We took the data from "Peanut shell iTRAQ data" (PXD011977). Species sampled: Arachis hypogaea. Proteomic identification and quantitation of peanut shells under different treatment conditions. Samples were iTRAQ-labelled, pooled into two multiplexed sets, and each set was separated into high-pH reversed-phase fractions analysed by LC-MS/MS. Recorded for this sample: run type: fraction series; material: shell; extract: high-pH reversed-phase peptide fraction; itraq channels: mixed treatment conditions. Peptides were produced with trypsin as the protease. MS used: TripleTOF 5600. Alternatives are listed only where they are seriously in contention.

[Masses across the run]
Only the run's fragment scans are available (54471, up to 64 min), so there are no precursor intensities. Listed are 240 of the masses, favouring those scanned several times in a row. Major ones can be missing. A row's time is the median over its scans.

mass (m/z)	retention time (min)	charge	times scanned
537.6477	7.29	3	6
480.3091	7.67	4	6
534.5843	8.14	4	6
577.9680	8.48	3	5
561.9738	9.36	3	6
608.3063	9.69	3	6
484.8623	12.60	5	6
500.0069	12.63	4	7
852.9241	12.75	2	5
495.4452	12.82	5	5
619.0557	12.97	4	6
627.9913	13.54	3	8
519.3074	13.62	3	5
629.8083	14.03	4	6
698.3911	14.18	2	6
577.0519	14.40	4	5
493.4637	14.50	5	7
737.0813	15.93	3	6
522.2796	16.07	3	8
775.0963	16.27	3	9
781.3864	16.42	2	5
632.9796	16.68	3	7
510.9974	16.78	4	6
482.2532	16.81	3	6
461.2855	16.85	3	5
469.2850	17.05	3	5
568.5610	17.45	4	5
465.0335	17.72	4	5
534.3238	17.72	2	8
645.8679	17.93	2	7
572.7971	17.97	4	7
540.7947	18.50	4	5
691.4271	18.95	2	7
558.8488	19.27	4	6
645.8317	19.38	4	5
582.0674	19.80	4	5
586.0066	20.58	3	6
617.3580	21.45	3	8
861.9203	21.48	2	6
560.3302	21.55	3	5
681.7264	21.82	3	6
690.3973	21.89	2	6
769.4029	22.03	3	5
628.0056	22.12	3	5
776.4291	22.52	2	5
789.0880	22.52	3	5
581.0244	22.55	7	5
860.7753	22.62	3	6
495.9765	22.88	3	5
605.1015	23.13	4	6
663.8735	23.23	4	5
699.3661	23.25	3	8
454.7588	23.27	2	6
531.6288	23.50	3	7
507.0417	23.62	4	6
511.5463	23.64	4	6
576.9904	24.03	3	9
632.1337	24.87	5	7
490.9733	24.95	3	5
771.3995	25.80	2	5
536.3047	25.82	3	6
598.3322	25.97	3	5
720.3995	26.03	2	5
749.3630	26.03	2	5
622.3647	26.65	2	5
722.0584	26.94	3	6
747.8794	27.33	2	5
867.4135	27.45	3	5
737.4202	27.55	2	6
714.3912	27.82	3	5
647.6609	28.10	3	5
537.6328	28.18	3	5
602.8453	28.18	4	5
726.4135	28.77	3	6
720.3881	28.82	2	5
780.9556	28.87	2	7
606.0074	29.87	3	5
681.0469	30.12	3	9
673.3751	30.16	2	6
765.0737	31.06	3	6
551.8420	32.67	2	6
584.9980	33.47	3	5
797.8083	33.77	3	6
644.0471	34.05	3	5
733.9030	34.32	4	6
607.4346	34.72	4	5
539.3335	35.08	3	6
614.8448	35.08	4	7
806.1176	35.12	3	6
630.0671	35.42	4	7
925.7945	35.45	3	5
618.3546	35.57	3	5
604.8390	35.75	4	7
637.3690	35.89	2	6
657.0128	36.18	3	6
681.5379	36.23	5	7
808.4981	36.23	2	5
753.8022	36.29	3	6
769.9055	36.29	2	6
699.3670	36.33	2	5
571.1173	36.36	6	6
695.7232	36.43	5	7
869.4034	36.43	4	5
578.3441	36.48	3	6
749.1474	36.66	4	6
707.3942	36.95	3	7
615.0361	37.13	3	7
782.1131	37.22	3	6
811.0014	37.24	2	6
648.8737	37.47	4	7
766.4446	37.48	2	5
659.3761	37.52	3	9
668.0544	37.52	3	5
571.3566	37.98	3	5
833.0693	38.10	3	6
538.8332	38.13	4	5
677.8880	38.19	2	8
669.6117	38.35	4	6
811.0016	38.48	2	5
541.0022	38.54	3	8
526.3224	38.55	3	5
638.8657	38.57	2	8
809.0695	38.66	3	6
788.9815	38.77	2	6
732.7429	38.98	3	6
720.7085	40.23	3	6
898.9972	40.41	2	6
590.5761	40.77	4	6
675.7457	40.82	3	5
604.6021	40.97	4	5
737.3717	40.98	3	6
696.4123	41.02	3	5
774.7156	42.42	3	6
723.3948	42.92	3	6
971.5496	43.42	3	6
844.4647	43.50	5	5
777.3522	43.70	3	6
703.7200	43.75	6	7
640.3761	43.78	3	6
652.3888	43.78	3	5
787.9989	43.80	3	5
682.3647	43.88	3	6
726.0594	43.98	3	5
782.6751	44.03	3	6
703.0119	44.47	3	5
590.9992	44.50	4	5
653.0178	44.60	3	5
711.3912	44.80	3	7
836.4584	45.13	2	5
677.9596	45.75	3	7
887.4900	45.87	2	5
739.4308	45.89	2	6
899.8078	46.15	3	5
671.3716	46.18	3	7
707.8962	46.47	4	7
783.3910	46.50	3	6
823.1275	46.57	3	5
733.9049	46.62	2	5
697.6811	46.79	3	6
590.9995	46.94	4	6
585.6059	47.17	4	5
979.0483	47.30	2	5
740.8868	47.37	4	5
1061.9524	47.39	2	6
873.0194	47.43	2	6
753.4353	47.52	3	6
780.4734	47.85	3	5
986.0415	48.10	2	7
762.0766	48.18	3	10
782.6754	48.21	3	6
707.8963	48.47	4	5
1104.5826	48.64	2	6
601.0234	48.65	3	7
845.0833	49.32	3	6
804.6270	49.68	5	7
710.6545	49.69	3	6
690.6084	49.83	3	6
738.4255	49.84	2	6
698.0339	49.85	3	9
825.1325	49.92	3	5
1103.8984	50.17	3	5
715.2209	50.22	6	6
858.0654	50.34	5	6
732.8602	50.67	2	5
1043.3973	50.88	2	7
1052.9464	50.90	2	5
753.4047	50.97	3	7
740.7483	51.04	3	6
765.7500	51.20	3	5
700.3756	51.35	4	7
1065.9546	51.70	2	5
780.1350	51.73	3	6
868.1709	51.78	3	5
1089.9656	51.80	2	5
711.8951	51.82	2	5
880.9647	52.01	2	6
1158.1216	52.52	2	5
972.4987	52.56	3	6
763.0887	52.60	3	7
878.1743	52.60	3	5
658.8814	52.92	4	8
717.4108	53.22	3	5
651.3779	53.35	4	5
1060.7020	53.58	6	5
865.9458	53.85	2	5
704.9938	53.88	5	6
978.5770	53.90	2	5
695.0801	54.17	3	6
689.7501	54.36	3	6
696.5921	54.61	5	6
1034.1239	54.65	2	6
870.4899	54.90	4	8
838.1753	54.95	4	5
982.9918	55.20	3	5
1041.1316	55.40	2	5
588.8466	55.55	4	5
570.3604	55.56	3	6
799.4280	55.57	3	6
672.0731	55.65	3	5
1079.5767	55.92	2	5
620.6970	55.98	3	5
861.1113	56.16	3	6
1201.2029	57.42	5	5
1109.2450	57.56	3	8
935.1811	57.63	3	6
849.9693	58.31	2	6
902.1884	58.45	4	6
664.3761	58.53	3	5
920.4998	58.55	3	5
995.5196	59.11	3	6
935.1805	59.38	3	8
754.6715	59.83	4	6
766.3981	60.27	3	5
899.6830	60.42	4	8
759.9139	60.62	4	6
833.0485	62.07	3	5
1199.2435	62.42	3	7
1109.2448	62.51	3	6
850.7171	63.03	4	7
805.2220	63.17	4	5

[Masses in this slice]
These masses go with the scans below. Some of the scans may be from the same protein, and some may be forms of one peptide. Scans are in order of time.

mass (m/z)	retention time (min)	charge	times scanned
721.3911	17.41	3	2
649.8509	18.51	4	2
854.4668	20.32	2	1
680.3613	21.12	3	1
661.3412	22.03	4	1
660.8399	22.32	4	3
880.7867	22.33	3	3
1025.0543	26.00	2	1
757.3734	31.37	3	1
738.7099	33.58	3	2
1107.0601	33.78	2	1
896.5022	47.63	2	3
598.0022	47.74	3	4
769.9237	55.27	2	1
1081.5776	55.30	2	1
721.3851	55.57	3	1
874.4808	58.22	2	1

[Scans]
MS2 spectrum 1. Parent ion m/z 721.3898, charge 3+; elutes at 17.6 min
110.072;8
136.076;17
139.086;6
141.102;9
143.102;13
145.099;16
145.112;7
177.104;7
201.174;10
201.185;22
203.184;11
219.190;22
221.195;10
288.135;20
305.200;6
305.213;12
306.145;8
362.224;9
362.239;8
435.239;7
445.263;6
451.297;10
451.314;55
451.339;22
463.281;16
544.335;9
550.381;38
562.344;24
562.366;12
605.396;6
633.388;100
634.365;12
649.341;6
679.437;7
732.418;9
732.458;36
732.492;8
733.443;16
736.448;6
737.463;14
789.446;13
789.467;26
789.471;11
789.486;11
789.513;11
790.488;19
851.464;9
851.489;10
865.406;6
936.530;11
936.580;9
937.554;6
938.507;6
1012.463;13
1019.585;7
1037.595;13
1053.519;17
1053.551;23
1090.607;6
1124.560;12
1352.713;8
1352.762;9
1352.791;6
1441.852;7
Match: no reliable match

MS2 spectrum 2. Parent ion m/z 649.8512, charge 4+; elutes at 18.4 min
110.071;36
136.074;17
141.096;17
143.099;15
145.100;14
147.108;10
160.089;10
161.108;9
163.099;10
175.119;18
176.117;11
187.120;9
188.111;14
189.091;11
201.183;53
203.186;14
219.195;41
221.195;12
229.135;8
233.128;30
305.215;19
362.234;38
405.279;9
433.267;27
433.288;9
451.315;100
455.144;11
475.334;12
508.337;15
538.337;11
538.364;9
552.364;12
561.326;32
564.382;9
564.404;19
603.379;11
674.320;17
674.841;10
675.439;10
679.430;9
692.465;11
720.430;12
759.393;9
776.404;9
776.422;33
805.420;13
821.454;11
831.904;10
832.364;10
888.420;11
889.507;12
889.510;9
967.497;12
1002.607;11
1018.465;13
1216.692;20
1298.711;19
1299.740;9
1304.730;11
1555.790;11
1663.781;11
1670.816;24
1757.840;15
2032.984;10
Match: [+304.2054]-AREDIIVN[+0.9840]SHDDSFQIK[+304.2054], 95%
Matched peaks:
110.071;36 = Imm-H
136.074;17 = ?
141.096;17 = ?
143.099;15 = ?
145.100;14 = ?
147.108;10 = ?
160.089;10 = ?
161.108;9 = ?
163.099;10 = ?
175.119;18 = ?
176.117;11 = ?
187.120;9 = ?
188.111;14 = ?
189.091;11 = ?
201.183;53 = ?
203.186;14 = ?
219.195;41 = ?
221.195;12 = ?
229.135;8 = ?
233.128;30 = ?
305.215;19 = whole tag
362.234;38 = ?
405.279;9 = ?
433.267;27 = ?
433.288;9 = ?
451.315;100 = y1
455.144;11 = ?
475.334;12 = ?
508.337;15 = ?
538.337;11 = ?
538.364;9 = ?
552.364;12 = ?
561.326;32 = ?
564.382;9 = ?
564.404;19 = y2
603.379;11 = ?
674.320;17 = ?
674.841;10 = ?
675.439;10 = y3-NH3
679.430;9 = ?
692.465;11 = y3
720.430;12 = ?
759.393;9 = b4-NH3
776.404;9 = ?
776.422;33 = b4
805.420;13 = ?
821.454;11 = ?
831.904;10 = ?
832.364;10 = ?
888.420;11 = ?
889.507;12 = b5
889.510;9 = ?
967.497;12 = ?
1002.607;11 = b6
1018.465;13 = ?
1216.692;20 = b8
1298.711;19 = ?
1299.740;9 = ?
1304.730;11 = ?
1555.790;11 = b11
1663.781;11 = ?
1670.816;24 = b12
1757.840;15 = b13
2032.984;10 = b15

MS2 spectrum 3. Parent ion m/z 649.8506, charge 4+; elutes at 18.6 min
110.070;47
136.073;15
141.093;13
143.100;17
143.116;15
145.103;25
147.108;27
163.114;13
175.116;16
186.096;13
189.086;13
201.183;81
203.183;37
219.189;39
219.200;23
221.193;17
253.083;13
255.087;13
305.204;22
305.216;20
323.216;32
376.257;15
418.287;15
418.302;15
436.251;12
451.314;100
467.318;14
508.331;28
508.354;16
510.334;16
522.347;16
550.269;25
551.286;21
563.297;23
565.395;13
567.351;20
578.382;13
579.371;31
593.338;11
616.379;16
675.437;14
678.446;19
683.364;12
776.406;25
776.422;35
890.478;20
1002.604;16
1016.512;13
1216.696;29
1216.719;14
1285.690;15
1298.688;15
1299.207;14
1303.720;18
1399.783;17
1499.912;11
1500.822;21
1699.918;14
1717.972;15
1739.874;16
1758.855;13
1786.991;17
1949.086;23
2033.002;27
Match: [+304.2054]-AREDIIVN[+0.9840]SHDDSFQIK[+304.2054], 50% or another sequence or form, 50%
Matched peaks:
110.070;47 = Imm-H
136.073;15 = ?
141.093;13 = ?
143.100;17 = ?
143.116;15 = ?
145.103;25 = ?
147.108;27 = ?
163.114;13 = ?
175.116;16 = ?
186.096;13 = ?
189.086;13 = ?
201.183;81 = ?
203.183;37 = ?
219.189;39 = ?
219.200;23 = ?
221.193;17 = ?
253.083;13 = ?
255.087;13 = ?
305.204;22 = ?
305.216;20 = whole tag
323.216;32 = ?
376.257;15 = b1
418.287;15 = ?
418.302;15 = ?
436.251;12 = b5-H2O²⁺
451.314;100 = y1
467.318;14 = ?
508.331;28 = ?
508.354;16 = ?
510.334;16 = ?
522.347;16 = ?
550.269;25 = ?
551.286;21 = ?
563.297;23 = ?
565.395;13 = ?
567.351;20 = ?
578.382;13 = ?
579.371;31 = ?
593.338;11 = ?
616.379;16 = ?
675.437;14 = y3-NH3
678.446;19 = ?
683.364;12 = ?
776.406;25 = ?
776.422;35 = b4
890.478;20 = ?
1002.604;16 = b6
1016.512;13 = ?
1216.696;29 = b8
1216.719;14 = ?
1285.690;15 = b9-H2O
1298.688;15 = ?
1299.207;14 = ?
1303.720;18 = b9
1399.783;17 = ?
1499.912;11 = ?
1500.822;21 = ?
1699.918;14 = ?
1717.972;15 = ?
1739.874;16 = b13-H2O
1758.855;13 = ?
1786.991;17 = ?
1949.086;23 = ?
2033.002;27 = b15

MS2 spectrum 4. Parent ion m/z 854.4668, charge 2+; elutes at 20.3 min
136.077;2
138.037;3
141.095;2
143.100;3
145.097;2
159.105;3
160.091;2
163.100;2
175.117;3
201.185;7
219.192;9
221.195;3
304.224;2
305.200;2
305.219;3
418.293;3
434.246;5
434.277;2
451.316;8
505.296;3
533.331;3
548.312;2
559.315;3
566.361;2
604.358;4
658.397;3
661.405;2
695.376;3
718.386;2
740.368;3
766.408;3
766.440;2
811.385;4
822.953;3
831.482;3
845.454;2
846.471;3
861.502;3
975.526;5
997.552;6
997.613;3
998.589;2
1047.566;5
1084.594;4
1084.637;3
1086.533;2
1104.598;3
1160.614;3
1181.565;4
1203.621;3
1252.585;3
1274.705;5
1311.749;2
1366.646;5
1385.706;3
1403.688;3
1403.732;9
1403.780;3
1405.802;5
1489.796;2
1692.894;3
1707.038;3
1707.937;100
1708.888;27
Match: [+304.2054]-EAVENAELYPIR, 90%
Matched peaks:
136.077;2 = Imm-Y
138.037;3 = ?
141.095;2 = ?
143.100;3 = ?
145.097;2 = ?
159.105;3 = ?
160.091;2 = ?
163.100;2 = ?
175.117;3 = y1
201.185;7 = ?
219.192;9 = ?
221.195;3 = ?
304.224;2 = ?
305.200;2 = ?
305.219;3 = ?
418.293;3 = ?
434.246;5 = ?
434.277;2 = ?
451.316;8 = ?
505.296;3 = b2
533.331;3 = ?
548.312;2 = y4
559.315;3 = ?
566.361;2 = ?
604.358;4 = b3
658.397;3 = ?
661.405;2 = y5
695.376;3 = ?
718.386;2 = ?
740.368;3 = ?
766.408;3 = ?
766.440;2 = ?
811.385;4 = ?
822.953;3 = ?
831.482;3 = ?
845.454;2 = parent-H2O²⁺
846.471;3 = ?
861.502;3 = ?
975.526;5 = y8
997.552;6 = ?
997.613;3 = ?
998.589;2 = ?
1047.566;5 = ?
1084.594;4 = ?
1084.637;3 = ?
1086.533;2 = ?
1104.598;3 = ?
1160.614;3 = b8
1181.565;4 = ?
1203.621;3 = y10
1252.585;3 = ?
1274.705;5 = ?
1311.749;2 = ?
1366.646;5 = ?
1385.706;3 = ?
1403.688;3 = b10-NH3
1403.732;9 = ?
1403.780;3 = ?
1405.802;5 = ?
1489.796;2 = ?
1692.894;3 = ?
1707.038;3 = ?
1707.937;100 = ?
1708.888;27 = ?

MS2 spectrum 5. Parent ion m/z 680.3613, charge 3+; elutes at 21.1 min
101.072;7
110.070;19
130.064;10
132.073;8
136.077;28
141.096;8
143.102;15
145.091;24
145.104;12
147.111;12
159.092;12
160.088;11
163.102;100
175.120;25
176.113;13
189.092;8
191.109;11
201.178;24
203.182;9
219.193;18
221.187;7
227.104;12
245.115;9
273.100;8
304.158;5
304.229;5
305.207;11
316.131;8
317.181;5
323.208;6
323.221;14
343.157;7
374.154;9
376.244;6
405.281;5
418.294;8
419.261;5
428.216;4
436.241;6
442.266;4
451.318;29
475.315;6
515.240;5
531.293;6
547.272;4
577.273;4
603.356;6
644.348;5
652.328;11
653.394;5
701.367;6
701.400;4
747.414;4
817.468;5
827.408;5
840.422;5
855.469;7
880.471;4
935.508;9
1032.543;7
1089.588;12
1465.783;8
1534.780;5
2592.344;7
Match: unidentified

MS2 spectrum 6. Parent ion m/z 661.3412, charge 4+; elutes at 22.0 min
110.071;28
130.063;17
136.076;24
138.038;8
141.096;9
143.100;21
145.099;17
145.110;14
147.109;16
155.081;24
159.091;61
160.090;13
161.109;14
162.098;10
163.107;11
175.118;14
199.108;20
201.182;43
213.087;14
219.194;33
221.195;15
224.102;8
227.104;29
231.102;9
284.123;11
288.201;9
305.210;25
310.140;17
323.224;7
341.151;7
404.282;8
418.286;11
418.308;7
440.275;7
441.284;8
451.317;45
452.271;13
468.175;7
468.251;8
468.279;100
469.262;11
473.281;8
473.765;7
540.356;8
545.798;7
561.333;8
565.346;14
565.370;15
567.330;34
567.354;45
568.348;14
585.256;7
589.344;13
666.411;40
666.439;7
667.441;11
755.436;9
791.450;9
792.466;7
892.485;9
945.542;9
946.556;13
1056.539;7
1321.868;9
Match: [+304.2054]-YVVWSN[+0.9840]GPETEQPGPENK[+304.2054] picked at isotope +2, 65% or another sequence or form, 35%
Matched peaks:
110.071;28 = ?
130.063;17 = ?
136.076;24 = Imm-Y
138.038;8 = ?
141.096;9 = ?
143.100;21 = ?
145.099;17 = ?
145.110;14 = ?
147.109;16 = ?
155.081;24 = ?
159.091;61 = Imm-W
160.090;13 = ?
161.109;14 = ?
162.098;10 = ?
163.107;11 = ?
175.118;14 = ?
199.108;20 = ?
201.182;43 = ?
213.087;14 = ?
219.194;33 = ?
221.195;15 = ?
224.102;8 = ?
227.104;29 = ?
231.102;9 = ?
284.123;11 = int(GPE)
288.201;9 = ?
305.210;25 = ?
310.140;17 = ?
323.224;7 = ?
341.151;7 = ?
404.282;8 = ?
418.286;11 = ?
418.308;7 = ?
440.275;7 = a1
441.284;8 = ?
451.317;45 = y1
452.271;13 = ?
468.175;7 = ?
468.251;8 = ?
468.279;100 = b1
469.262;11 = ?
473.281;8 = y6²⁺
473.765;7 = ?
540.356;8 = ?
545.798;7 = ?
561.333;8 = ?
565.346;14 = ?
565.370;15 = y2
567.330;34 = ?
567.354;45 = b2
568.348;14 = ?
585.256;7 = int(PETEQ)
589.344;13 = ?
666.411;40 = b3
666.439;7 = ?
667.441;11 = ?
755.436;9 = ?
791.450;9 = y4
792.466;7 = ?
892.485;9 = ?
945.542;9 = y6
946.556;13 = ?
1056.539;7 = ?
1321.868;9 = ?

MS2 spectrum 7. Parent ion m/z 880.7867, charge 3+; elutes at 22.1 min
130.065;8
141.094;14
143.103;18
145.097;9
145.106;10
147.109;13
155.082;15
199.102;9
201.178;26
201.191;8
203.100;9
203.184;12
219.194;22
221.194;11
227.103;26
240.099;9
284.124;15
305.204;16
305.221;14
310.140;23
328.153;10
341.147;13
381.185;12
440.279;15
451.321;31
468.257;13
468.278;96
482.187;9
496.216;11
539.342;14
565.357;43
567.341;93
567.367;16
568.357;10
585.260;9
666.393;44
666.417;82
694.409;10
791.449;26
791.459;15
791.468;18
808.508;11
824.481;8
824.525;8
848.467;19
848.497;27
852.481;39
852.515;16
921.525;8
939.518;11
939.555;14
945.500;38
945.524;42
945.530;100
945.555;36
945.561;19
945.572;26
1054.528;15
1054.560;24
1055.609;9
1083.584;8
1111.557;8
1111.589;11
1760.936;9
Match: [+304.2054]-YVVWSN[+0.9840]GPETEQPGPENK[+304.2054], 99%
Matched peaks:
130.065;8 = ?
141.094;14 = ?
143.103;18 = ?
145.097;9 = ?
145.106;10 = ?
147.109;13 = ?
155.082;15 = int(GP)
199.102;9 = ?
201.178;26 = ?
201.191;8 = ?
203.100;9 = ?
203.184;12 = ?
219.194;22 = ?
221.194;11 = ?
227.103;26 = int(PE)
240.099;9 = ?
284.124;15 = int(GPE)
305.204;16 = ?
305.221;14 = ?
310.140;23 = int(PET-H2O)
328.153;10 = int(PET)
341.147;13 = int(PEN)
381.185;12 = ?
440.279;15 = a1
451.321;31 = y1
468.257;13 = ?
468.278;96 = b1
482.187;9 = ?
496.216;11 = ?
539.342;14 = a2
565.357;43 = y2
567.341;93 = b2
567.367;16 = ?
568.357;10 = ?
585.260;9 = ?
666.393;44 = ?
666.417;82 = b3
694.409;10 = y3
791.449;26 = ?
791.459;15 = y4
791.468;18 = ?
808.508;11 = ?
824.481;8 = ?
824.525;8 = ?
848.467;19 = y5
848.497;27 = ?
852.481;39 = b4
852.515;16 = ?
921.525;8 = b5-H2O
939.518;11 = b5
939.555;14 = ?
945.500;38 = ?
945.524;42 = ?
945.530;100 = y6
945.555;36 = ?
945.561;19 = ?
945.572;26 = ?
1054.528;15 = ?
1054.560;24 = b6
1055.609;9 = ?
1083.584;8 = ?
1111.557;8 = b7
1111.589;11 = ?
1760.936;9 = ?

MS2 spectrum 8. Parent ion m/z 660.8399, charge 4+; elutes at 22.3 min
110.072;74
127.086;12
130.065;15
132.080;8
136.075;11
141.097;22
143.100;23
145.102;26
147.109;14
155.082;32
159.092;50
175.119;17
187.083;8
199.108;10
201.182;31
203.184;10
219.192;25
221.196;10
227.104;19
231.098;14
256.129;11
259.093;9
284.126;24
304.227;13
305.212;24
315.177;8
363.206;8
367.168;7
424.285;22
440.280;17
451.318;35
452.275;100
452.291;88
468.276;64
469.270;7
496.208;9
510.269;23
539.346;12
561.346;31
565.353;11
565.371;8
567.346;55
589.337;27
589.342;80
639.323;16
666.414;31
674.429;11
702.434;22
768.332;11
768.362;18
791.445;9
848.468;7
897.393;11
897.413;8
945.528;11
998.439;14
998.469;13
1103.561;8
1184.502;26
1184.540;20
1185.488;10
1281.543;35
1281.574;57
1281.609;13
The same neutral mass as scan 7, in a different charge state and at about the same time. The peaks in common include that scan's b1, b2, b3, y1, y2, y4, y5 and y6.
Match: [+304.2054]-YVVWSN[+0.9840]GPETEQPGPENK[+304.2054], 80% or another sequence or form, 20%
Matched peaks:
110.072;74 = ?
127.086;12 = ?
130.065;15 = ?
132.080;8 = ?
136.075;11 = Imm-Y
141.097;22 = ?
143.100;23 = ?
145.102;26 = ?
147.109;14 = ?
155.082;32 = ?
159.092;50 = Imm-W
175.119;17 = ?
187.083;8 = ?
199.108;10 = ?
201.182;31 = ?
203.184;10 = ?
219.192;25 = ?
221.196;10 = ?
227.104;19 = ?
231.098;14 = ?
256.129;11 = ?
259.093;9 = ?
284.126;24 = int(GPE)
304.227;13 = ?
305.212;24 = whole tag
315.177;8 = ?
363.206;8 = ?
367.168;7 = ?
424.285;22 = ?
440.280;17 = a1
451.318;35 = y1
452.275;100 = ?
452.291;88 = ?
468.276;64 = b1
469.270;7 = ?
496.208;9 = ?
510.269;23 = ?
539.346;12 = a2
561.346;31 = ?
565.353;11 = y2
565.371;8 = ?
567.346;55 = b2
589.337;27 = ?
589.342;80 = ?
639.323;16 = ?
666.414;31 = b3
674.429;11 = ?
702.434;22 = ?
768.332;11 = ?
768.362;18 = ?
791.445;9 = y4
848.468;7 = y5
897.393;11 = ?
897.413;8 = ?
945.528;11 = y6
998.439;14 = ?
998.469;13 = ?
1103.561;8 = ?
1184.502;26 = ?
1184.540;20 = ?
1185.488;10 = ?
1281.543;35 = ?
1281.574;57 = ?
1281.609;13 = ?

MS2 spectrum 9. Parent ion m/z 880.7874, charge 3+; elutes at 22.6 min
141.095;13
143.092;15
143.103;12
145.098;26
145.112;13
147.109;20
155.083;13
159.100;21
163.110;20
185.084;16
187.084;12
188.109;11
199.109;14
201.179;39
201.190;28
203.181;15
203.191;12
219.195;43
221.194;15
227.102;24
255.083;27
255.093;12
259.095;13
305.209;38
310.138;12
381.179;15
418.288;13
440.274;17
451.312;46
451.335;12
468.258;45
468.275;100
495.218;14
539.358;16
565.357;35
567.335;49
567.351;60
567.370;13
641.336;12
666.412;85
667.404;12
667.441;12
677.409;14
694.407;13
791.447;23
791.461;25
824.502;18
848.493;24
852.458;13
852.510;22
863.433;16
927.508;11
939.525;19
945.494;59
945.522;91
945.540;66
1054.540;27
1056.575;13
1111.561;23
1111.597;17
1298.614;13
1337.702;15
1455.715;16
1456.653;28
The same precursor as scan 7. The peaks in common include scan 7's b5, b6, b7, y1, y2, y3, y4 and y6.
Match: [+304.2054]-YVVWSN[+0.9840]GPETEQPGPENK[+304.2054], 99%
Matched peaks:
141.095;13 = ?
143.092;15 = ?
143.103;12 = ?
145.098;26 = ?
145.112;13 = ?
147.109;20 = ?
155.083;13 = ?
159.100;21 = ?
163.110;20 = ?
185.084;16 = ?
187.084;12 = ?
188.109;11 = ?
199.109;14 = ?
201.179;39 = ?
201.190;28 = ?
203.181;15 = ?
203.191;12 = ?
219.195;43 = ?
221.194;15 = ?
227.102;24 = ?
255.083;27 = ?
255.093;12 = ?
259.095;13 = ?
305.209;38 = whole tag
310.138;12 = ?
381.179;15 = int(PGPE)
418.288;13 = ?
440.274;17 = a1
451.312;46 = y1
451.335;12 = ?
468.258;45 = ?
468.275;100 = b1
495.218;14 = int(PGPEN)
539.358;16 = a2
565.357;35 = y2
567.335;49 = ?
567.351;60 = b2
567.370;13 = ?
641.336;12 = ?
666.412;85 = b3
667.404;12 = ?
667.441;12 = ?
677.409;14 = ?
694.407;13 = y3
791.447;23 = ?
791.461;25 = y4
824.502;18 = ?
848.493;24 = y5
852.458;13 = ?
852.510;22 = ?
863.433;16 = ?
927.508;11 = y6-H2O
939.525;19 = b5
945.494;59 = ?
945.522;91 = y6
945.540;66 = ?
1054.540;27 = b6
1056.575;13 = y7-NH3
1111.561;23 = b7
1111.597;17 = ?
1298.614;13 = ?
1337.702;15 = ?
1455.715;16 = ?
1456.653;28 = ?

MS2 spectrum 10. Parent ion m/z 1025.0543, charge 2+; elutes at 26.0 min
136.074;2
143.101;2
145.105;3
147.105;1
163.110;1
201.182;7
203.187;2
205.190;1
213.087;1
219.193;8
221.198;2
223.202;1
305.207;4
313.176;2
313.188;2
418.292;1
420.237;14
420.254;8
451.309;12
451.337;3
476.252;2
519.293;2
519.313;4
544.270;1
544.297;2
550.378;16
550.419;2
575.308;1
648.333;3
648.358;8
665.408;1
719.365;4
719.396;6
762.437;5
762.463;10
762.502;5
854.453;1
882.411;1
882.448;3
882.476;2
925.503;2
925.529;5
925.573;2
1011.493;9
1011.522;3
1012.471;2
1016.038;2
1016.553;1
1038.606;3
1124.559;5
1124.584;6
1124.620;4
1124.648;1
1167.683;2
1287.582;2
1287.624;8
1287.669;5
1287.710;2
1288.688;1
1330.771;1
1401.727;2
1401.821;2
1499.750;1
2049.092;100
Match: [+304.2054]-DVEAYELYPDVK[+304.2054], 99%
Matched peaks:
136.074;2 = Imm-Y
143.101;2 = ?
145.105;3 = ?
147.105;1 = ?
163.110;1 = ?
201.182;7 = ?
203.187;2 = ?
205.190;1 = ?
213.087;1 = ?
219.193;8 = ?
221.198;2 = ?
223.202;1 = ?
305.207;4 = ?
313.176;2 = ?
313.188;2 = ?
418.292;1 = ?
420.237;14 = b1
420.254;8 = ?
451.309;12 = ?
451.337;3 = ?
476.252;2 = ?
519.293;2 = ?
519.313;4 = b2
544.270;1 = ?
544.297;2 = ?
550.378;16 = y2
550.419;2 = ?
575.308;1 = ?
648.333;3 = ?
648.358;8 = b3
665.408;1 = y3
719.365;4 = ?
719.396;6 = b4
762.437;5 = ?
762.463;10 = y4
762.502;5 = ?
854.453;1 = a5
882.411;1 = ?
882.448;3 = b5
882.476;2 = ?
925.503;2 = ?
925.529;5 = y5
925.573;2 = ?
1011.493;9 = b6
1011.522;3 = ?
1012.471;2 = ?
1016.038;2 = parent-H2O²⁺
1016.553;1 = parent-NH3²⁺
1038.606;3 = y6
1124.559;5 = ?
1124.584;6 = b7
1124.620;4 = ?
1124.648;1 = ?
1167.683;2 = ?
1287.582;2 = ?
1287.624;8 = b8
1287.669;5 = ?
1287.710;2 = ?
1288.688;1 = ?
1330.771;1 = ?
1401.727;2 = ?
1401.821;2 = ?
1499.750;1 = b10
2049.092;100 = parent

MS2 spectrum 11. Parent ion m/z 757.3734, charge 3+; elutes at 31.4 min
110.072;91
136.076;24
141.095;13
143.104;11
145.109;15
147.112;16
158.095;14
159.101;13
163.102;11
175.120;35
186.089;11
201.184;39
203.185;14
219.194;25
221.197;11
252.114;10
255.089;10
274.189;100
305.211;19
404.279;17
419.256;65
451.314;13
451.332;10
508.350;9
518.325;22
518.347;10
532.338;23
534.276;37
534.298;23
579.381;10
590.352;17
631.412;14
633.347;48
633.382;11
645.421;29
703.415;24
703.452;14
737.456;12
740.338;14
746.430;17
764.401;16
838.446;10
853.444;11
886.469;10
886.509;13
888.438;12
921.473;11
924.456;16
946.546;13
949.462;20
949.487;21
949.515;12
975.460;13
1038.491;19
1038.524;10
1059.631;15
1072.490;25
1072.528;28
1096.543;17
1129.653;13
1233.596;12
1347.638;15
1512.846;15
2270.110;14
Match: [+304.2054]-NVLDGTFM[+15.9949]PSTSFTGGYR, 90%
Matched peaks:
110.072;91 = ?
136.076;24 = Imm-Y
141.095;13 = ?
143.104;11 = ?
145.109;15 = ?
147.112;16 = ?
158.095;14 = y1-NH3
159.101;13 = ?
163.102;11 = ?
175.120;35 = y1
186.089;11 = ?
201.184;39 = ?
203.185;14 = ?
219.194;25 = ?
221.197;11 = ?
252.114;10 = ?
255.089;10 = ?
274.189;100 = ?
305.211;19 = whole tag
404.279;17 = ?
419.256;65 = b1
451.314;13 = ?
451.332;10 = ?
508.350;9 = ?
518.325;22 = b2
518.347;10 = ?
532.338;23 = ?
534.276;37 = ?
534.298;23 = ?
579.381;10 = ?
590.352;17 = ?
631.412;14 = b3
633.347;48 = ?
633.382;11 = ?
645.421;29 = ?
703.415;24 = ?
703.452;14 = ?
737.456;12 = ?
740.338;14 = ?
746.430;17 = b4
764.401;16 = ?
838.446;10 = ?
853.444;11 = ?
886.469;10 = ?
886.509;13 = b6-H2O
888.438;12 = y8
921.473;11 = ?
924.456;16 = ?
946.546;13 = ?
949.462;20 = ?
949.487;21 = ?
949.515;12 = ?
975.460;13 = y9
1038.491;19 = ?
1038.524;10 = ?
1059.631;15 = ?
1072.490;25 = y10
1072.528;28 = ?
1096.543;17 = ?
1129.653;13 = ?
1233.596;12 = ?
1347.638;15 = ?
1512.846;15 = ?
2270.110;14 = parent

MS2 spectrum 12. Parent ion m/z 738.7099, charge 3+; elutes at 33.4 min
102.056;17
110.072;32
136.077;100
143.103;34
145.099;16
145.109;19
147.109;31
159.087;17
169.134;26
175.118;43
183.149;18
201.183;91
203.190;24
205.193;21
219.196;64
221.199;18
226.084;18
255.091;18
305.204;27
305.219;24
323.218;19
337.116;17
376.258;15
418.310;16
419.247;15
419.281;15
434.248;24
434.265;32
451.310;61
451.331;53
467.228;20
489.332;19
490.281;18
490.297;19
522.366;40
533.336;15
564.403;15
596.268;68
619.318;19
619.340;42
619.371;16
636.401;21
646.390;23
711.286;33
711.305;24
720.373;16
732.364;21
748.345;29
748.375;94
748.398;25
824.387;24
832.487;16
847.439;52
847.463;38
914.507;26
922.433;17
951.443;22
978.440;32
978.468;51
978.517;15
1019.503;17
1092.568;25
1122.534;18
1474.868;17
Match: [+304.2054]-GGAEEVFQLGPLN[+0.9840]EYER picked at isotope +1, 90%
Matched peaks:
102.056;17 = Imm-E
110.072;32 = ?
136.077;100 = Imm-Y
143.103;34 = ?
145.099;16 = ?
145.109;19 = ?
147.109;31 = ?
159.087;17 = ?
169.134;26 = ?
175.118;43 = y1
183.149;18 = ?
201.183;91 = ?
203.190;24 = ?
205.193;21 = ?
219.196;64 = ?
221.199;18 = ?
226.084;18 = ?
255.091;18 = ?
305.204;27 = ?
305.219;24 = ?
323.218;19 = ?
337.116;17 = ?
376.258;15 = ?
418.310;16 = ?
419.247;15 = b2
419.281;15 = ?
434.248;24 = ?
434.265;32 = ?
451.310;61 = ?
451.331;53 = ?
467.228;20 = y3
489.332;19 = ?
490.281;18 = ?
490.297;19 = b3
522.366;40 = ?
533.336;15 = ?
564.403;15 = ?
596.268;68 = y4
619.318;19 = ?
619.340;42 = b4
619.371;16 = ?
636.401;21 = ?
646.390;23 = ?
711.286;33 = y5
711.305;24 = ?
720.373;16 = ?
732.364;21 = parent-H2O³⁺
748.345;29 = ?
748.375;94 = b5
748.398;25 = ?
824.387;24 = y6
832.487;16 = ?
847.439;52 = b6
847.463;38 = ?
914.507;26 = ?
922.433;17 = ?
951.443;22 = ?
978.440;32 = y8
978.468;51 = ?
978.517;15 = ?
1019.503;17 = ?
1092.568;25 = ?
1122.534;18 = ?
1474.868;17 = ?

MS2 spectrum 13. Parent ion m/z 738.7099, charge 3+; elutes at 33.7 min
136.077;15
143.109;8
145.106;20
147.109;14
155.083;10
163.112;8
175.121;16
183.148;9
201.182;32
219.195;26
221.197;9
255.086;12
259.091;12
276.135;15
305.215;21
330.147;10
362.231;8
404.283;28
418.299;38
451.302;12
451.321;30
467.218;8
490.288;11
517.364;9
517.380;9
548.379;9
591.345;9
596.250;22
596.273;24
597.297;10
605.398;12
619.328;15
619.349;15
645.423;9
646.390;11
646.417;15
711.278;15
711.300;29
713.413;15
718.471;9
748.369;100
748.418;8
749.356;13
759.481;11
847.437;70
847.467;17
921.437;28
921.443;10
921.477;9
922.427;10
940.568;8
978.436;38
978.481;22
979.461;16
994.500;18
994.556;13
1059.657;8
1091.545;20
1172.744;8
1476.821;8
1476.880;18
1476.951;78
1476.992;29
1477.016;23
Match: [+304.2054]-GGAEEVFQLGPLN[+0.9840]EYER picked at isotope +1, 90%
Matched peaks:
136.077;15 = Imm-Y
143.109;8 = ?
145.106;20 = ?
147.109;14 = ?
155.083;10 = ?
163.112;8 = ?
175.121;16 = y1
183.148;9 = ?
201.182;32 = ?
219.195;26 = ?
221.197;9 = ?
255.086;12 = ?
259.091;12 = ?
276.135;15 = ?
305.215;21 = ?
330.147;10 = ?
362.231;8 = b1
404.283;28 = ?
418.299;38 = ?
451.302;12 = ?
451.321;30 = ?
467.218;8 = y3
490.288;11 = b3
517.364;9 = ?
517.380;9 = ?
548.379;9 = ?
591.345;9 = ?
596.250;22 = ?
596.273;24 = y4
597.297;10 = ?
605.398;12 = ?
619.328;15 = b4
619.349;15 = ?
645.423;9 = ?
646.390;11 = ?
646.417;15 = ?
711.278;15 = ?
711.300;29 = y5
713.413;15 = ?
718.471;9 = ?
748.369;100 = b5
748.418;8 = ?
749.356;13 = ?
759.481;11 = ?
847.437;70 = b6
847.467;17 = ?
921.437;28 = y7
921.443;10 = ?
921.477;9 = ?
922.427;10 = ?
940.568;8 = ?
978.436;38 = y8
978.481;22 = ?
979.461;16 = ?
994.500;18 = b7
994.556;13 = ?
1059.657;8 = ?
1091.545;20 = y9
1172.744;8 = ?
1476.821;8 = ?
1476.880;18 = ?
1476.951;78 = ?
1476.992;29 = ?
1477.016;23 = ?

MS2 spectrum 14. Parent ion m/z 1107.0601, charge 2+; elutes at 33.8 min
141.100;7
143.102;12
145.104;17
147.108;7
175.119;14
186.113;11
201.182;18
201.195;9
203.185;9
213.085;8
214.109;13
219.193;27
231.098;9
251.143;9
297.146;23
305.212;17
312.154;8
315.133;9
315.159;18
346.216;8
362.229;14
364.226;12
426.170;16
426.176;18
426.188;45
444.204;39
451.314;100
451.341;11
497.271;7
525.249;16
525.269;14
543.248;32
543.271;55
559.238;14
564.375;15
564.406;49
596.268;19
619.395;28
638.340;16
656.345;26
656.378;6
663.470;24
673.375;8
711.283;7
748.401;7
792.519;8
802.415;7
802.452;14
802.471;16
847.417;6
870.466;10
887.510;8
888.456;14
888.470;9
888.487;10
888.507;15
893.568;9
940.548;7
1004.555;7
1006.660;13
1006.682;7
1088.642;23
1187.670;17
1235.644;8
Match: [+304.2054]-GGAEEVFQLGPLN[+0.9840]EYER, 40% or [+304.2054]-GFRHVRAEGNGHEETGR, 15% or another sequence or form, 45%
Another sequence also explains some of the peaks.
Matched peaks, taking the likeliest candidate:
141.100;7 = ?
143.102;12 = ?
145.104;17 = ?
147.108;7 = ?
175.119;14 = y1
186.113;11 = ?
201.182;18 = ?
201.195;9 = ?
203.185;9 = ?
213.085;8 = ?
214.109;13 = ?
219.193;27 = ?
231.098;9 = ?
251.143;9 = ?
297.146;23 = ?
305.212;17 = ?
312.154;8 = ?
315.133;9 = ?
315.159;18 = ?
346.216;8 = ?
362.229;14 = b1
364.226;12 = ?
426.170;16 = ?
426.176;18 = ?
426.188;45 = ?
444.204;39 = ?
451.314;100 = ?
451.341;11 = ?
497.271;7 = ?
525.249;16 = ?
525.269;14 = ?
543.248;32 = ?
543.271;55 = ?
559.238;14 = ?
564.375;15 = ?
564.406;49 = ?
596.268;19 = y4
619.395;28 = ?
638.340;16 = ?
656.345;26 = ?
656.378;6 = ?
663.470;24 = ?
673.375;8 = ?
711.283;7 = y5
748.401;7 = ?
792.519;8 = ?
802.415;7 = ?
802.452;14 = ?
802.471;16 = ?
847.417;6 = ?
870.466;10 = ?
887.510;8 = ?
888.456;14 = ?
888.470;9 = ?
888.487;10 = ?
888.507;15 = ?
893.568;9 = ?
940.548;7 = ?
1004.555;7 = ?
1006.660;13 = ?
1006.682;7 = ?
1088.642;23 = ?
1187.670;17 = ?
1235.644;8 = b9

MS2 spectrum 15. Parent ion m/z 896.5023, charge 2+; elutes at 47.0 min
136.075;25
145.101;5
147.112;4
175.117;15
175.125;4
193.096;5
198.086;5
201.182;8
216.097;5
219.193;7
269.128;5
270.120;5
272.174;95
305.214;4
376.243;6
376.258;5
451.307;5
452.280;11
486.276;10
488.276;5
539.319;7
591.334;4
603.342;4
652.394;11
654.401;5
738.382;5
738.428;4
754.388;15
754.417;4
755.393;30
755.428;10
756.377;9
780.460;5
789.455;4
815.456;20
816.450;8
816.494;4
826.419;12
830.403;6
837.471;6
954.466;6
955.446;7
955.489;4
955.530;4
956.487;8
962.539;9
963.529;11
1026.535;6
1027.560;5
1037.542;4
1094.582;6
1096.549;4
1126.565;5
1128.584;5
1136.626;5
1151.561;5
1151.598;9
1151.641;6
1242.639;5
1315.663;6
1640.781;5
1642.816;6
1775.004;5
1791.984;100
Match: [+304.2054]-ANTFVAEVLGVDPR, 99%
Matched peaks:
136.075;25 = ?
145.101;5 = ?
147.112;4 = ?
175.117;15 = y1
175.125;4 = ?
193.096;5 = ?
198.086;5 = ?
201.182;8 = ?
216.097;5 = ?
219.193;7 = ?
269.128;5 = ?
270.120;5 = ?
272.174;95 = y2
305.214;4 = ?
376.243;6 = b1
376.258;5 = ?
451.307;5 = ?
452.280;11 = ?
486.276;10 = y4
488.276;5 = ?
539.319;7 = ?
591.334;4 = b3
603.342;4 = ?
652.394;11 = ?
654.401;5 = ?
738.382;5 = ?
738.428;4 = y7-NH3
754.388;15 = ?
754.417;4 = ?
755.393;30 = ?
755.428;10 = y7
756.377;9 = ?
780.460;5 = ?
789.455;4 = ?
815.456;20 = ?
816.450;8 = ?
816.494;4 = ?
826.419;12 = ?
830.403;6 = ?
837.471;6 = b5
954.466;6 = ?
955.446;7 = ?
955.489;4 = ?
955.530;4 = y9
956.487;8 = ?
962.539;9 = ?
963.529;11 = ?
1026.535;6 = ?
1027.560;5 = ?
1037.542;4 = b7
1094.582;6 = ?
1096.549;4 = ?
1126.565;5 = ?
1128.584;5 = ?
1136.626;5 = b8
1151.561;5 = ?
1151.598;9 = ?
1151.641;6 = ?
1242.639;5 = ?
1315.663;6 = ?
1640.781;5 = ?
1642.816;6 = ?
1775.004;5 = ?
1791.984;100 = parent

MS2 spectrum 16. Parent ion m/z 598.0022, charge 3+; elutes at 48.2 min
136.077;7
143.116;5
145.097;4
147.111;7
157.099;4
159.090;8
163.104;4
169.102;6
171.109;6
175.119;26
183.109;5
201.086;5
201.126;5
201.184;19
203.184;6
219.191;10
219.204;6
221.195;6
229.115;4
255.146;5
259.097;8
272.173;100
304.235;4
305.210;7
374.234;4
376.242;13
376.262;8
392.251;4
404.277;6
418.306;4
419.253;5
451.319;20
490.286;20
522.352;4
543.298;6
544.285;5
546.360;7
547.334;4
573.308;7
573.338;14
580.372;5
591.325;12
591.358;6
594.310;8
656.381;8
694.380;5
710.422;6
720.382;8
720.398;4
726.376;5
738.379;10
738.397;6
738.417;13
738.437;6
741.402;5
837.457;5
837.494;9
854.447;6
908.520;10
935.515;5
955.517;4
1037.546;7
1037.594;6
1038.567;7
The same neutral mass as scan 15, in a different charge state. Recurring here: scan 15's b7, y1, y2 and y9.
Match: [+304.2054]-ANTFVAEVLGVDPR, 99%
Matched peaks:
136.077;7 = ?
143.116;5 = ?
145.097;4 = ?
147.111;7 = ?
157.099;4 = ?
159.090;8 = ?
163.104;4 = ?
169.102;6 = ?
171.109;6 = ?
175.119;26 = y1
183.109;5 = ?
201.086;5 = ?
201.126;5 = ?
201.184;19 = ?
203.184;6 = ?
219.191;10 = ?
219.204;6 = ?
221.195;6 = ?
229.115;4 = ?
255.146;5 = y2-NH3
259.097;8 = ?
272.173;100 = y2
304.235;4 = ?
305.210;7 = ?
374.234;4 = ?
376.242;13 = ?
376.262;8 = ?
392.251;4 = ?
404.277;6 = ?
418.306;4 = ?
419.253;5 = ?
451.319;20 = ?
490.286;20 = b2
522.352;4 = ?
543.298;6 = y5
544.285;5 = ?
546.360;7 = ?
547.334;4 = ?
573.308;7 = ?
573.338;14 = b3-H2O
580.372;5 = ?
591.325;12 = ?
591.358;6 = ?
594.310;8 = ?
656.381;8 = y6
694.380;5 = ?
710.422;6 = a4
720.382;8 = ?
720.398;4 = b4-H2O
726.376;5 = ?
738.379;10 = ?
738.397;6 = ?
738.417;13 = b4
738.437;6 = ?
741.402;5 = ?
837.457;5 = ?
837.494;9 = b5
854.447;6 = ?
908.520;10 = b6
935.515;5 = ?
955.517;4 = y9
1037.546;7 = b7
1037.594;6 = ?
1038.567;7 = ?

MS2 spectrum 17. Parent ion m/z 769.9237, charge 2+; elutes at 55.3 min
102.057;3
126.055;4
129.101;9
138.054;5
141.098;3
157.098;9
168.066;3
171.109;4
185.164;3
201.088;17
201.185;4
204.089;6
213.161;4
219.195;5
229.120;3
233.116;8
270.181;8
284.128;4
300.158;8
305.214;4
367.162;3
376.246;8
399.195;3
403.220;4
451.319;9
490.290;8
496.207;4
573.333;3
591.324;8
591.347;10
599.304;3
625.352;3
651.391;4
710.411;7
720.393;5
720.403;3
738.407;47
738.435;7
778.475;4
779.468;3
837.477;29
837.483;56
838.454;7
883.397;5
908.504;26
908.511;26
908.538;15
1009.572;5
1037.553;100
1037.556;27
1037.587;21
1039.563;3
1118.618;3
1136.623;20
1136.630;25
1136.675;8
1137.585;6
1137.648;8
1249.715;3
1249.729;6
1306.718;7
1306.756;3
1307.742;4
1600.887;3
Relative to scan 16, the neutral mass is about 253.15 Da lighter. Recurring here: that scan's b2, b4, b5, b6 and b7. Moved by the same mass: scan 16's y6 to 403.22 (y4 here).
Match: [+304.2054]-ANTFVAEVLGVD, 99%
Matched peaks:
102.057;3 = ?
126.055;4 = ?
129.101;9 = ?
138.054;5 = ?
141.098;3 = ?
157.098;9 = ?
168.066;3 = ?
171.109;4 = ?
185.164;3 = ?
201.088;17 = ?
201.185;4 = ?
204.089;6 = ?
213.161;4 = ?
219.195;5 = ?
229.120;3 = ?
233.116;8 = y2
270.181;8 = int(VLG)
284.128;4 = ?
300.158;8 = int(VAE)
305.214;4 = whole tag
367.162;3 = ?
376.246;8 = b1
399.195;3 = ?
403.220;4 = y4
451.319;9 = ?
490.290;8 = b2
496.207;4 = ?
573.333;3 = b3-H2O
591.324;8 = ?
591.347;10 = b3
599.304;3 = ?
625.352;3 = ?
651.391;4 = ?
710.411;7 = a4
720.393;5 = ?
720.403;3 = b4-H2O
738.407;47 = b4
738.435;7 = ?
778.475;4 = ?
779.468;3 = ?
837.477;29 = b5
837.483;56 = ?
838.454;7 = ?
883.397;5 = ?
908.504;26 = ?
908.511;26 = b6
908.538;15 = ?
1009.572;5 = ?
1037.553;100 = ?
1037.556;27 = b7
1037.587;21 = ?
1039.563;3 = ?
1118.618;3 = b8-H2O
1136.623;20 = b8
1136.630;25 = ?
1136.675;8 = ?
1137.585;6 = ?
1137.648;8 = ?
1249.715;3 = b9
1249.729;6 = ?
1306.718;7 = b10
1306.756;3 = ?
1307.742;4 = ?
1600.887;3 = ?

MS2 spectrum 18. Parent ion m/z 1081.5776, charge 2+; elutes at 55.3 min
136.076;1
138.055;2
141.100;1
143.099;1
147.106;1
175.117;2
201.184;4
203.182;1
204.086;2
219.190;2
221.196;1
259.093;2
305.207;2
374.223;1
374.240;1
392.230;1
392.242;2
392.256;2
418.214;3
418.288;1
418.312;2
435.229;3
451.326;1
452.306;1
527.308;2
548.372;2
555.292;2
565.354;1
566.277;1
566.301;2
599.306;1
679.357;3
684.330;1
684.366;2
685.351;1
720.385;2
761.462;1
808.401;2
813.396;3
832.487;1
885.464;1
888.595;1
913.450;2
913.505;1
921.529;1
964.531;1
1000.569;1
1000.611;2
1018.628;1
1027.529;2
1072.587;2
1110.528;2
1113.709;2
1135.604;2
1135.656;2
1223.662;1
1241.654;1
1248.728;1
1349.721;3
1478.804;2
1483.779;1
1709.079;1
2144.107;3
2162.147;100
Match: [+304.2054]-SYEETLTILELMPYR, 99%
Matched peaks:
136.076;1 = Imm-Y
138.055;2 = ?
141.100;1 = ?
143.099;1 = ?
147.106;1 = ?
175.117;2 = y1
201.184;4 = ?
203.182;1 = ?
204.086;2 = ?
219.190;2 = ?
221.196;1 = ?
259.093;2 = ?
305.207;2 = ?
374.223;1 = ?
374.240;1 = ?
392.230;1 = ?
392.242;2 = b1
392.256;2 = ?
418.214;3 = y3-NH3
418.288;1 = ?
418.312;2 = ?
435.229;3 = y3
451.326;1 = ?
452.306;1 = ?
527.308;2 = a2
548.372;2 = ?
555.292;2 = ?
565.354;1 = ?
566.277;1 = y4
566.301;2 = ?
599.306;1 = ?
679.357;3 = y5
684.330;1 = ?
684.366;2 = ?
685.351;1 = ?
720.385;2 = ?
761.462;1 = ?
808.401;2 = y6
813.396;3 = b4
832.487;1 = ?
885.464;1 = ?
888.595;1 = ?
913.450;2 = ?
913.505;1 = ?
921.529;1 = ?
964.531;1 = ?
1000.569;1 = ?
1000.611;2 = ?
1018.628;1 = ?
1027.529;2 = b6
1072.587;2 = parent-H2O²⁺
1110.528;2 = ?
1113.709;2 = ?
1135.604;2 = y9
1135.656;2 = ?
1223.662;1 = b8-H2O
1241.654;1 = b8
1248.728;1 = ?
1349.721;3 = ?
1478.804;2 = y12
1483.779;1 = b10
1709.079;1 = ?
2144.107;3 = ?
2162.147;100 = ?

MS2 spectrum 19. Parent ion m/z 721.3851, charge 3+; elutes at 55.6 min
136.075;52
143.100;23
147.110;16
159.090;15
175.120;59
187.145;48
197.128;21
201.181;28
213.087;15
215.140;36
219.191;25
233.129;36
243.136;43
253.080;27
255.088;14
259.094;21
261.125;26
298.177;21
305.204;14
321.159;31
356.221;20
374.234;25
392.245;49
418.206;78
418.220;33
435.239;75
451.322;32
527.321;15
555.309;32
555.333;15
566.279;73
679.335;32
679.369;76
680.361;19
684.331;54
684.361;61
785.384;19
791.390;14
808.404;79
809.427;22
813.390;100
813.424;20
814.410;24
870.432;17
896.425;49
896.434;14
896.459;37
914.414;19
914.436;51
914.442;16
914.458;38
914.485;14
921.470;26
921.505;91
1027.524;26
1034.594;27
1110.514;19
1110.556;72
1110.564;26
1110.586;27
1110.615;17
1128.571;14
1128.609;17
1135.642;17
Same neutral mass as scan 18, at another charge and at about the same time. Recurring here: scan 18's b1, b4, b6, y1, y3, y4, y5 and y6.
Match: [+304.2054]-SYEETLTILELMPYR, 99%
Matched peaks:
136.075;52 = Imm-Y
143.100;23 = ?
147.110;16 = ?
159.090;15 = ?
175.120;59 = y1
187.145;48 = int(TL-CO)
197.128;21 = int(TL-H2O)
201.181;28 = ?
213.087;15 = ?
215.140;36 = int(TL)
219.191;25 = ?
233.129;36 = int(PY-CO)
243.136;43 = int(LE)
253.080;27 = ?
255.088;14 = ?
259.094;21 = int(EE)
261.125;26 = int(PY)
298.177;21 = ?
305.204;14 = ?
321.159;31 = y2-NH3
356.221;20 = int(ILE)
374.234;25 = ?
392.245;49 = b1
418.206;78 = y3-NH3
418.220;33 = ?
435.239;75 = y3
451.322;32 = ?
527.321;15 = a2
555.309;32 = b2
555.333;15 = ?
566.279;73 = y4
679.335;32 = ?
679.369;76 = y5
680.361;19 = ?
684.331;54 = ?
684.361;61 = b3
785.384;19 = ?
791.390;14 = y6-NH3
808.404;79 = y6
809.427;22 = ?
813.390;100 = b4
813.424;20 = ?
814.410;24 = ?
870.432;17 = ?
896.425;49 = ?
896.434;14 = b5-H2O
896.459;37 = ?
914.414;19 = ?
914.436;51 = ?
914.442;16 = b5
914.458;38 = ?
914.485;14 = ?
921.470;26 = ?
921.505;91 = ?
1027.524;26 = b6
1034.594;27 = ?
1110.514;19 = ?
1110.556;72 = ?
1110.564;26 = b7-H2O
1110.586;27 = ?
1110.615;17 = ?
1128.571;14 = b7
1128.609;17 = ?
1135.642;17 = ?

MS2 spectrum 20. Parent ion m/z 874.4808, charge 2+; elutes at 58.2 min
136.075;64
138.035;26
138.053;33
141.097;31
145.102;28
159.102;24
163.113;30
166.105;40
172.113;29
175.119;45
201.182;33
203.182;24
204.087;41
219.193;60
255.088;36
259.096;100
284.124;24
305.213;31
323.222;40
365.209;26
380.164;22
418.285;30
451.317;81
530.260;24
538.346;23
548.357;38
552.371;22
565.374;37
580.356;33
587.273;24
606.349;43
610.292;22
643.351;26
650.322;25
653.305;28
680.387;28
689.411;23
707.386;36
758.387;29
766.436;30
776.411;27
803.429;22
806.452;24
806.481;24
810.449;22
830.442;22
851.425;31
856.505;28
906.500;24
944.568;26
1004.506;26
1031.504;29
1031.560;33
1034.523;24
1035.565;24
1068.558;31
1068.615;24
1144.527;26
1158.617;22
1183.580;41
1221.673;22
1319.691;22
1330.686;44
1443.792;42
Match: [+304.2054]-IFN[+0.9840]YIEDFLIR, 98%
Matched peaks:
136.075;64 = Imm-Y
138.035;26 = ?
138.053;33 = ?
141.097;31 = ?
145.102;28 = ?
159.102;24 = ?
163.113;30 = ?
166.105;40 = ?
172.113;29 = ?
175.119;45 = y1
201.182;33 = ?
203.182;24 = ?
204.087;41 = ?
219.193;60 = ?
255.088;36 = ?
259.096;100 = ?
284.124;24 = ?
305.213;31 = whole tag
323.222;40 = ?
365.209;26 = ?
380.164;22 = ?
418.285;30 = ?
451.317;81 = ?
530.260;24 = ?
538.346;23 = ?
548.357;38 = y4
552.371;22 = ?
565.374;37 = b2
580.356;33 = ?
587.273;24 = ?
606.349;43 = ?
610.292;22 = ?
643.351;26 = ?
650.322;25 = ?
653.305;28 = ?
680.387;28 = b3
689.411;23 = ?
707.386;36 = ?
758.387;29 = ?
766.436;30 = ?
776.411;27 = ?
803.429;22 = ?
806.452;24 = ?
806.481;24 = ?
810.449;22 = ?
830.442;22 = ?
851.425;31 = ?
856.505;28 = ?
906.500;24 = ?
944.568;26 = ?
1004.506;26 = ?
1031.504;29 = ?
1031.560;33 = ?
1034.523;24 = ?
1035.565;24 = ?
1068.558;31 = y8
1068.615;24 = ?
1144.527;26 = ?
1158.617;22 = ?
1183.580;41 = y9
1221.673;22 = ?
1319.691;22 = ?
1330.686;44 = y10
1443.792;42 = ?

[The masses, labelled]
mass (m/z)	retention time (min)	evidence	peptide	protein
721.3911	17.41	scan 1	unassigned	-
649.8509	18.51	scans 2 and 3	[+304.2054]-AREDIIVN[+0.9840]SHDDSFQIK[+304.2054]	Allene oxide synthase (A0A445B0S3)
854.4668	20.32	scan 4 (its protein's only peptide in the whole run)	[+304.2054]-EAVENAELYPIR	SF4 helicase domain-containing protein (A0A444ZBK6) (rests on one peptide)
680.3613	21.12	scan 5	unassigned	-
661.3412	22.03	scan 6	[+304.2054]-YVVWSN[+0.9840]GPETEQPGPENK[+304.2054] picked at isotope +2 (uncertain)	Allene oxide synthase (A0A445B0S3), if the peptide is right
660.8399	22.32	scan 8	[+304.2054]-YVVWSN[+0.9840]GPETEQPGPENK[+304.2054] (uncertain)	Allene oxide synthase (A0A445B0S3), if the peptide is right
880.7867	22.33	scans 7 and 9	[+304.2054]-YVVWSN[+0.9840]GPETEQPGPENK[+304.2054]	Allene oxide synthase (A0A445B0S3)
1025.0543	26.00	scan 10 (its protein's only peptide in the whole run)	[+304.2054]-DVEAYELYPDVK[+304.2054]	NmrA-like domain-containing protein (A0A444WRT8) (rests on one peptide)
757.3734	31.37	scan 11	[+304.2054]-NVLDGTFM[+15.9949]PSTSFTGGYR	Allene oxide synthase (A0A445B0S3)
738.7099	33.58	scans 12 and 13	[+304.2054]-GGAEEVFQLGPLN[+0.9840]EYER picked at isotope +1	a variant or close relative of Malate dehydrogenase (A0A444ZAV9)
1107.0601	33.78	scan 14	[+304.2054]-GGAEEVFQLGPLN[+0.9840]EYER (only a guess)	a variant or close relative of Malate dehydrogenase (A0A444ZAV9), if the peptide is right
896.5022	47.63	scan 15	[+304.2054]-ANTFVAEVLGVDPR	Malate dehydrogenase (A0A444ZAV9)
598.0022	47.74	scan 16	[+304.2054]-ANTFVAEVLGVDPR	Malate dehydrogenase (A0A444ZAV9)
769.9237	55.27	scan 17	[+304.2054]-ANTFVAEVLGVD	Malate dehydrogenase (A0A444ZAV9)
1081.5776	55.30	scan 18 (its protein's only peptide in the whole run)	[+304.2054]-SYEETLTILELMPYR	Large ribosomal subunit protein uL22c (A0A444YH59) (rests on one peptide)
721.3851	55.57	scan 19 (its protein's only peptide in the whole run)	[+304.2054]-SYEETLTILELMPYR	Large ribosomal subunit protein uL22c (A0A444YH59) (rests on one peptide)
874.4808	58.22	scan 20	[+304.2054]-IFN[+0.9840]YIEDFLIR	Allene oxide synthase (A0A445B0S3)

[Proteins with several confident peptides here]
- Scans 2, 7, 9, 11 and 20: 4 peptides of Allene oxide synthase (Ahy_A10g046823, A0A445B0S3). These scans cover residues 95-112, 224-234, 359-375 and 416-433 of its 484 residues. Scans 3, 6 and 8 may belong here too.
- Scans 12, 13, 15, 16 and 17: 3 peptides of Malate dehydrogenase (Ahy_B05g079758, A0A444ZAV9) or of its close relatives. Scan 14 may belong here too.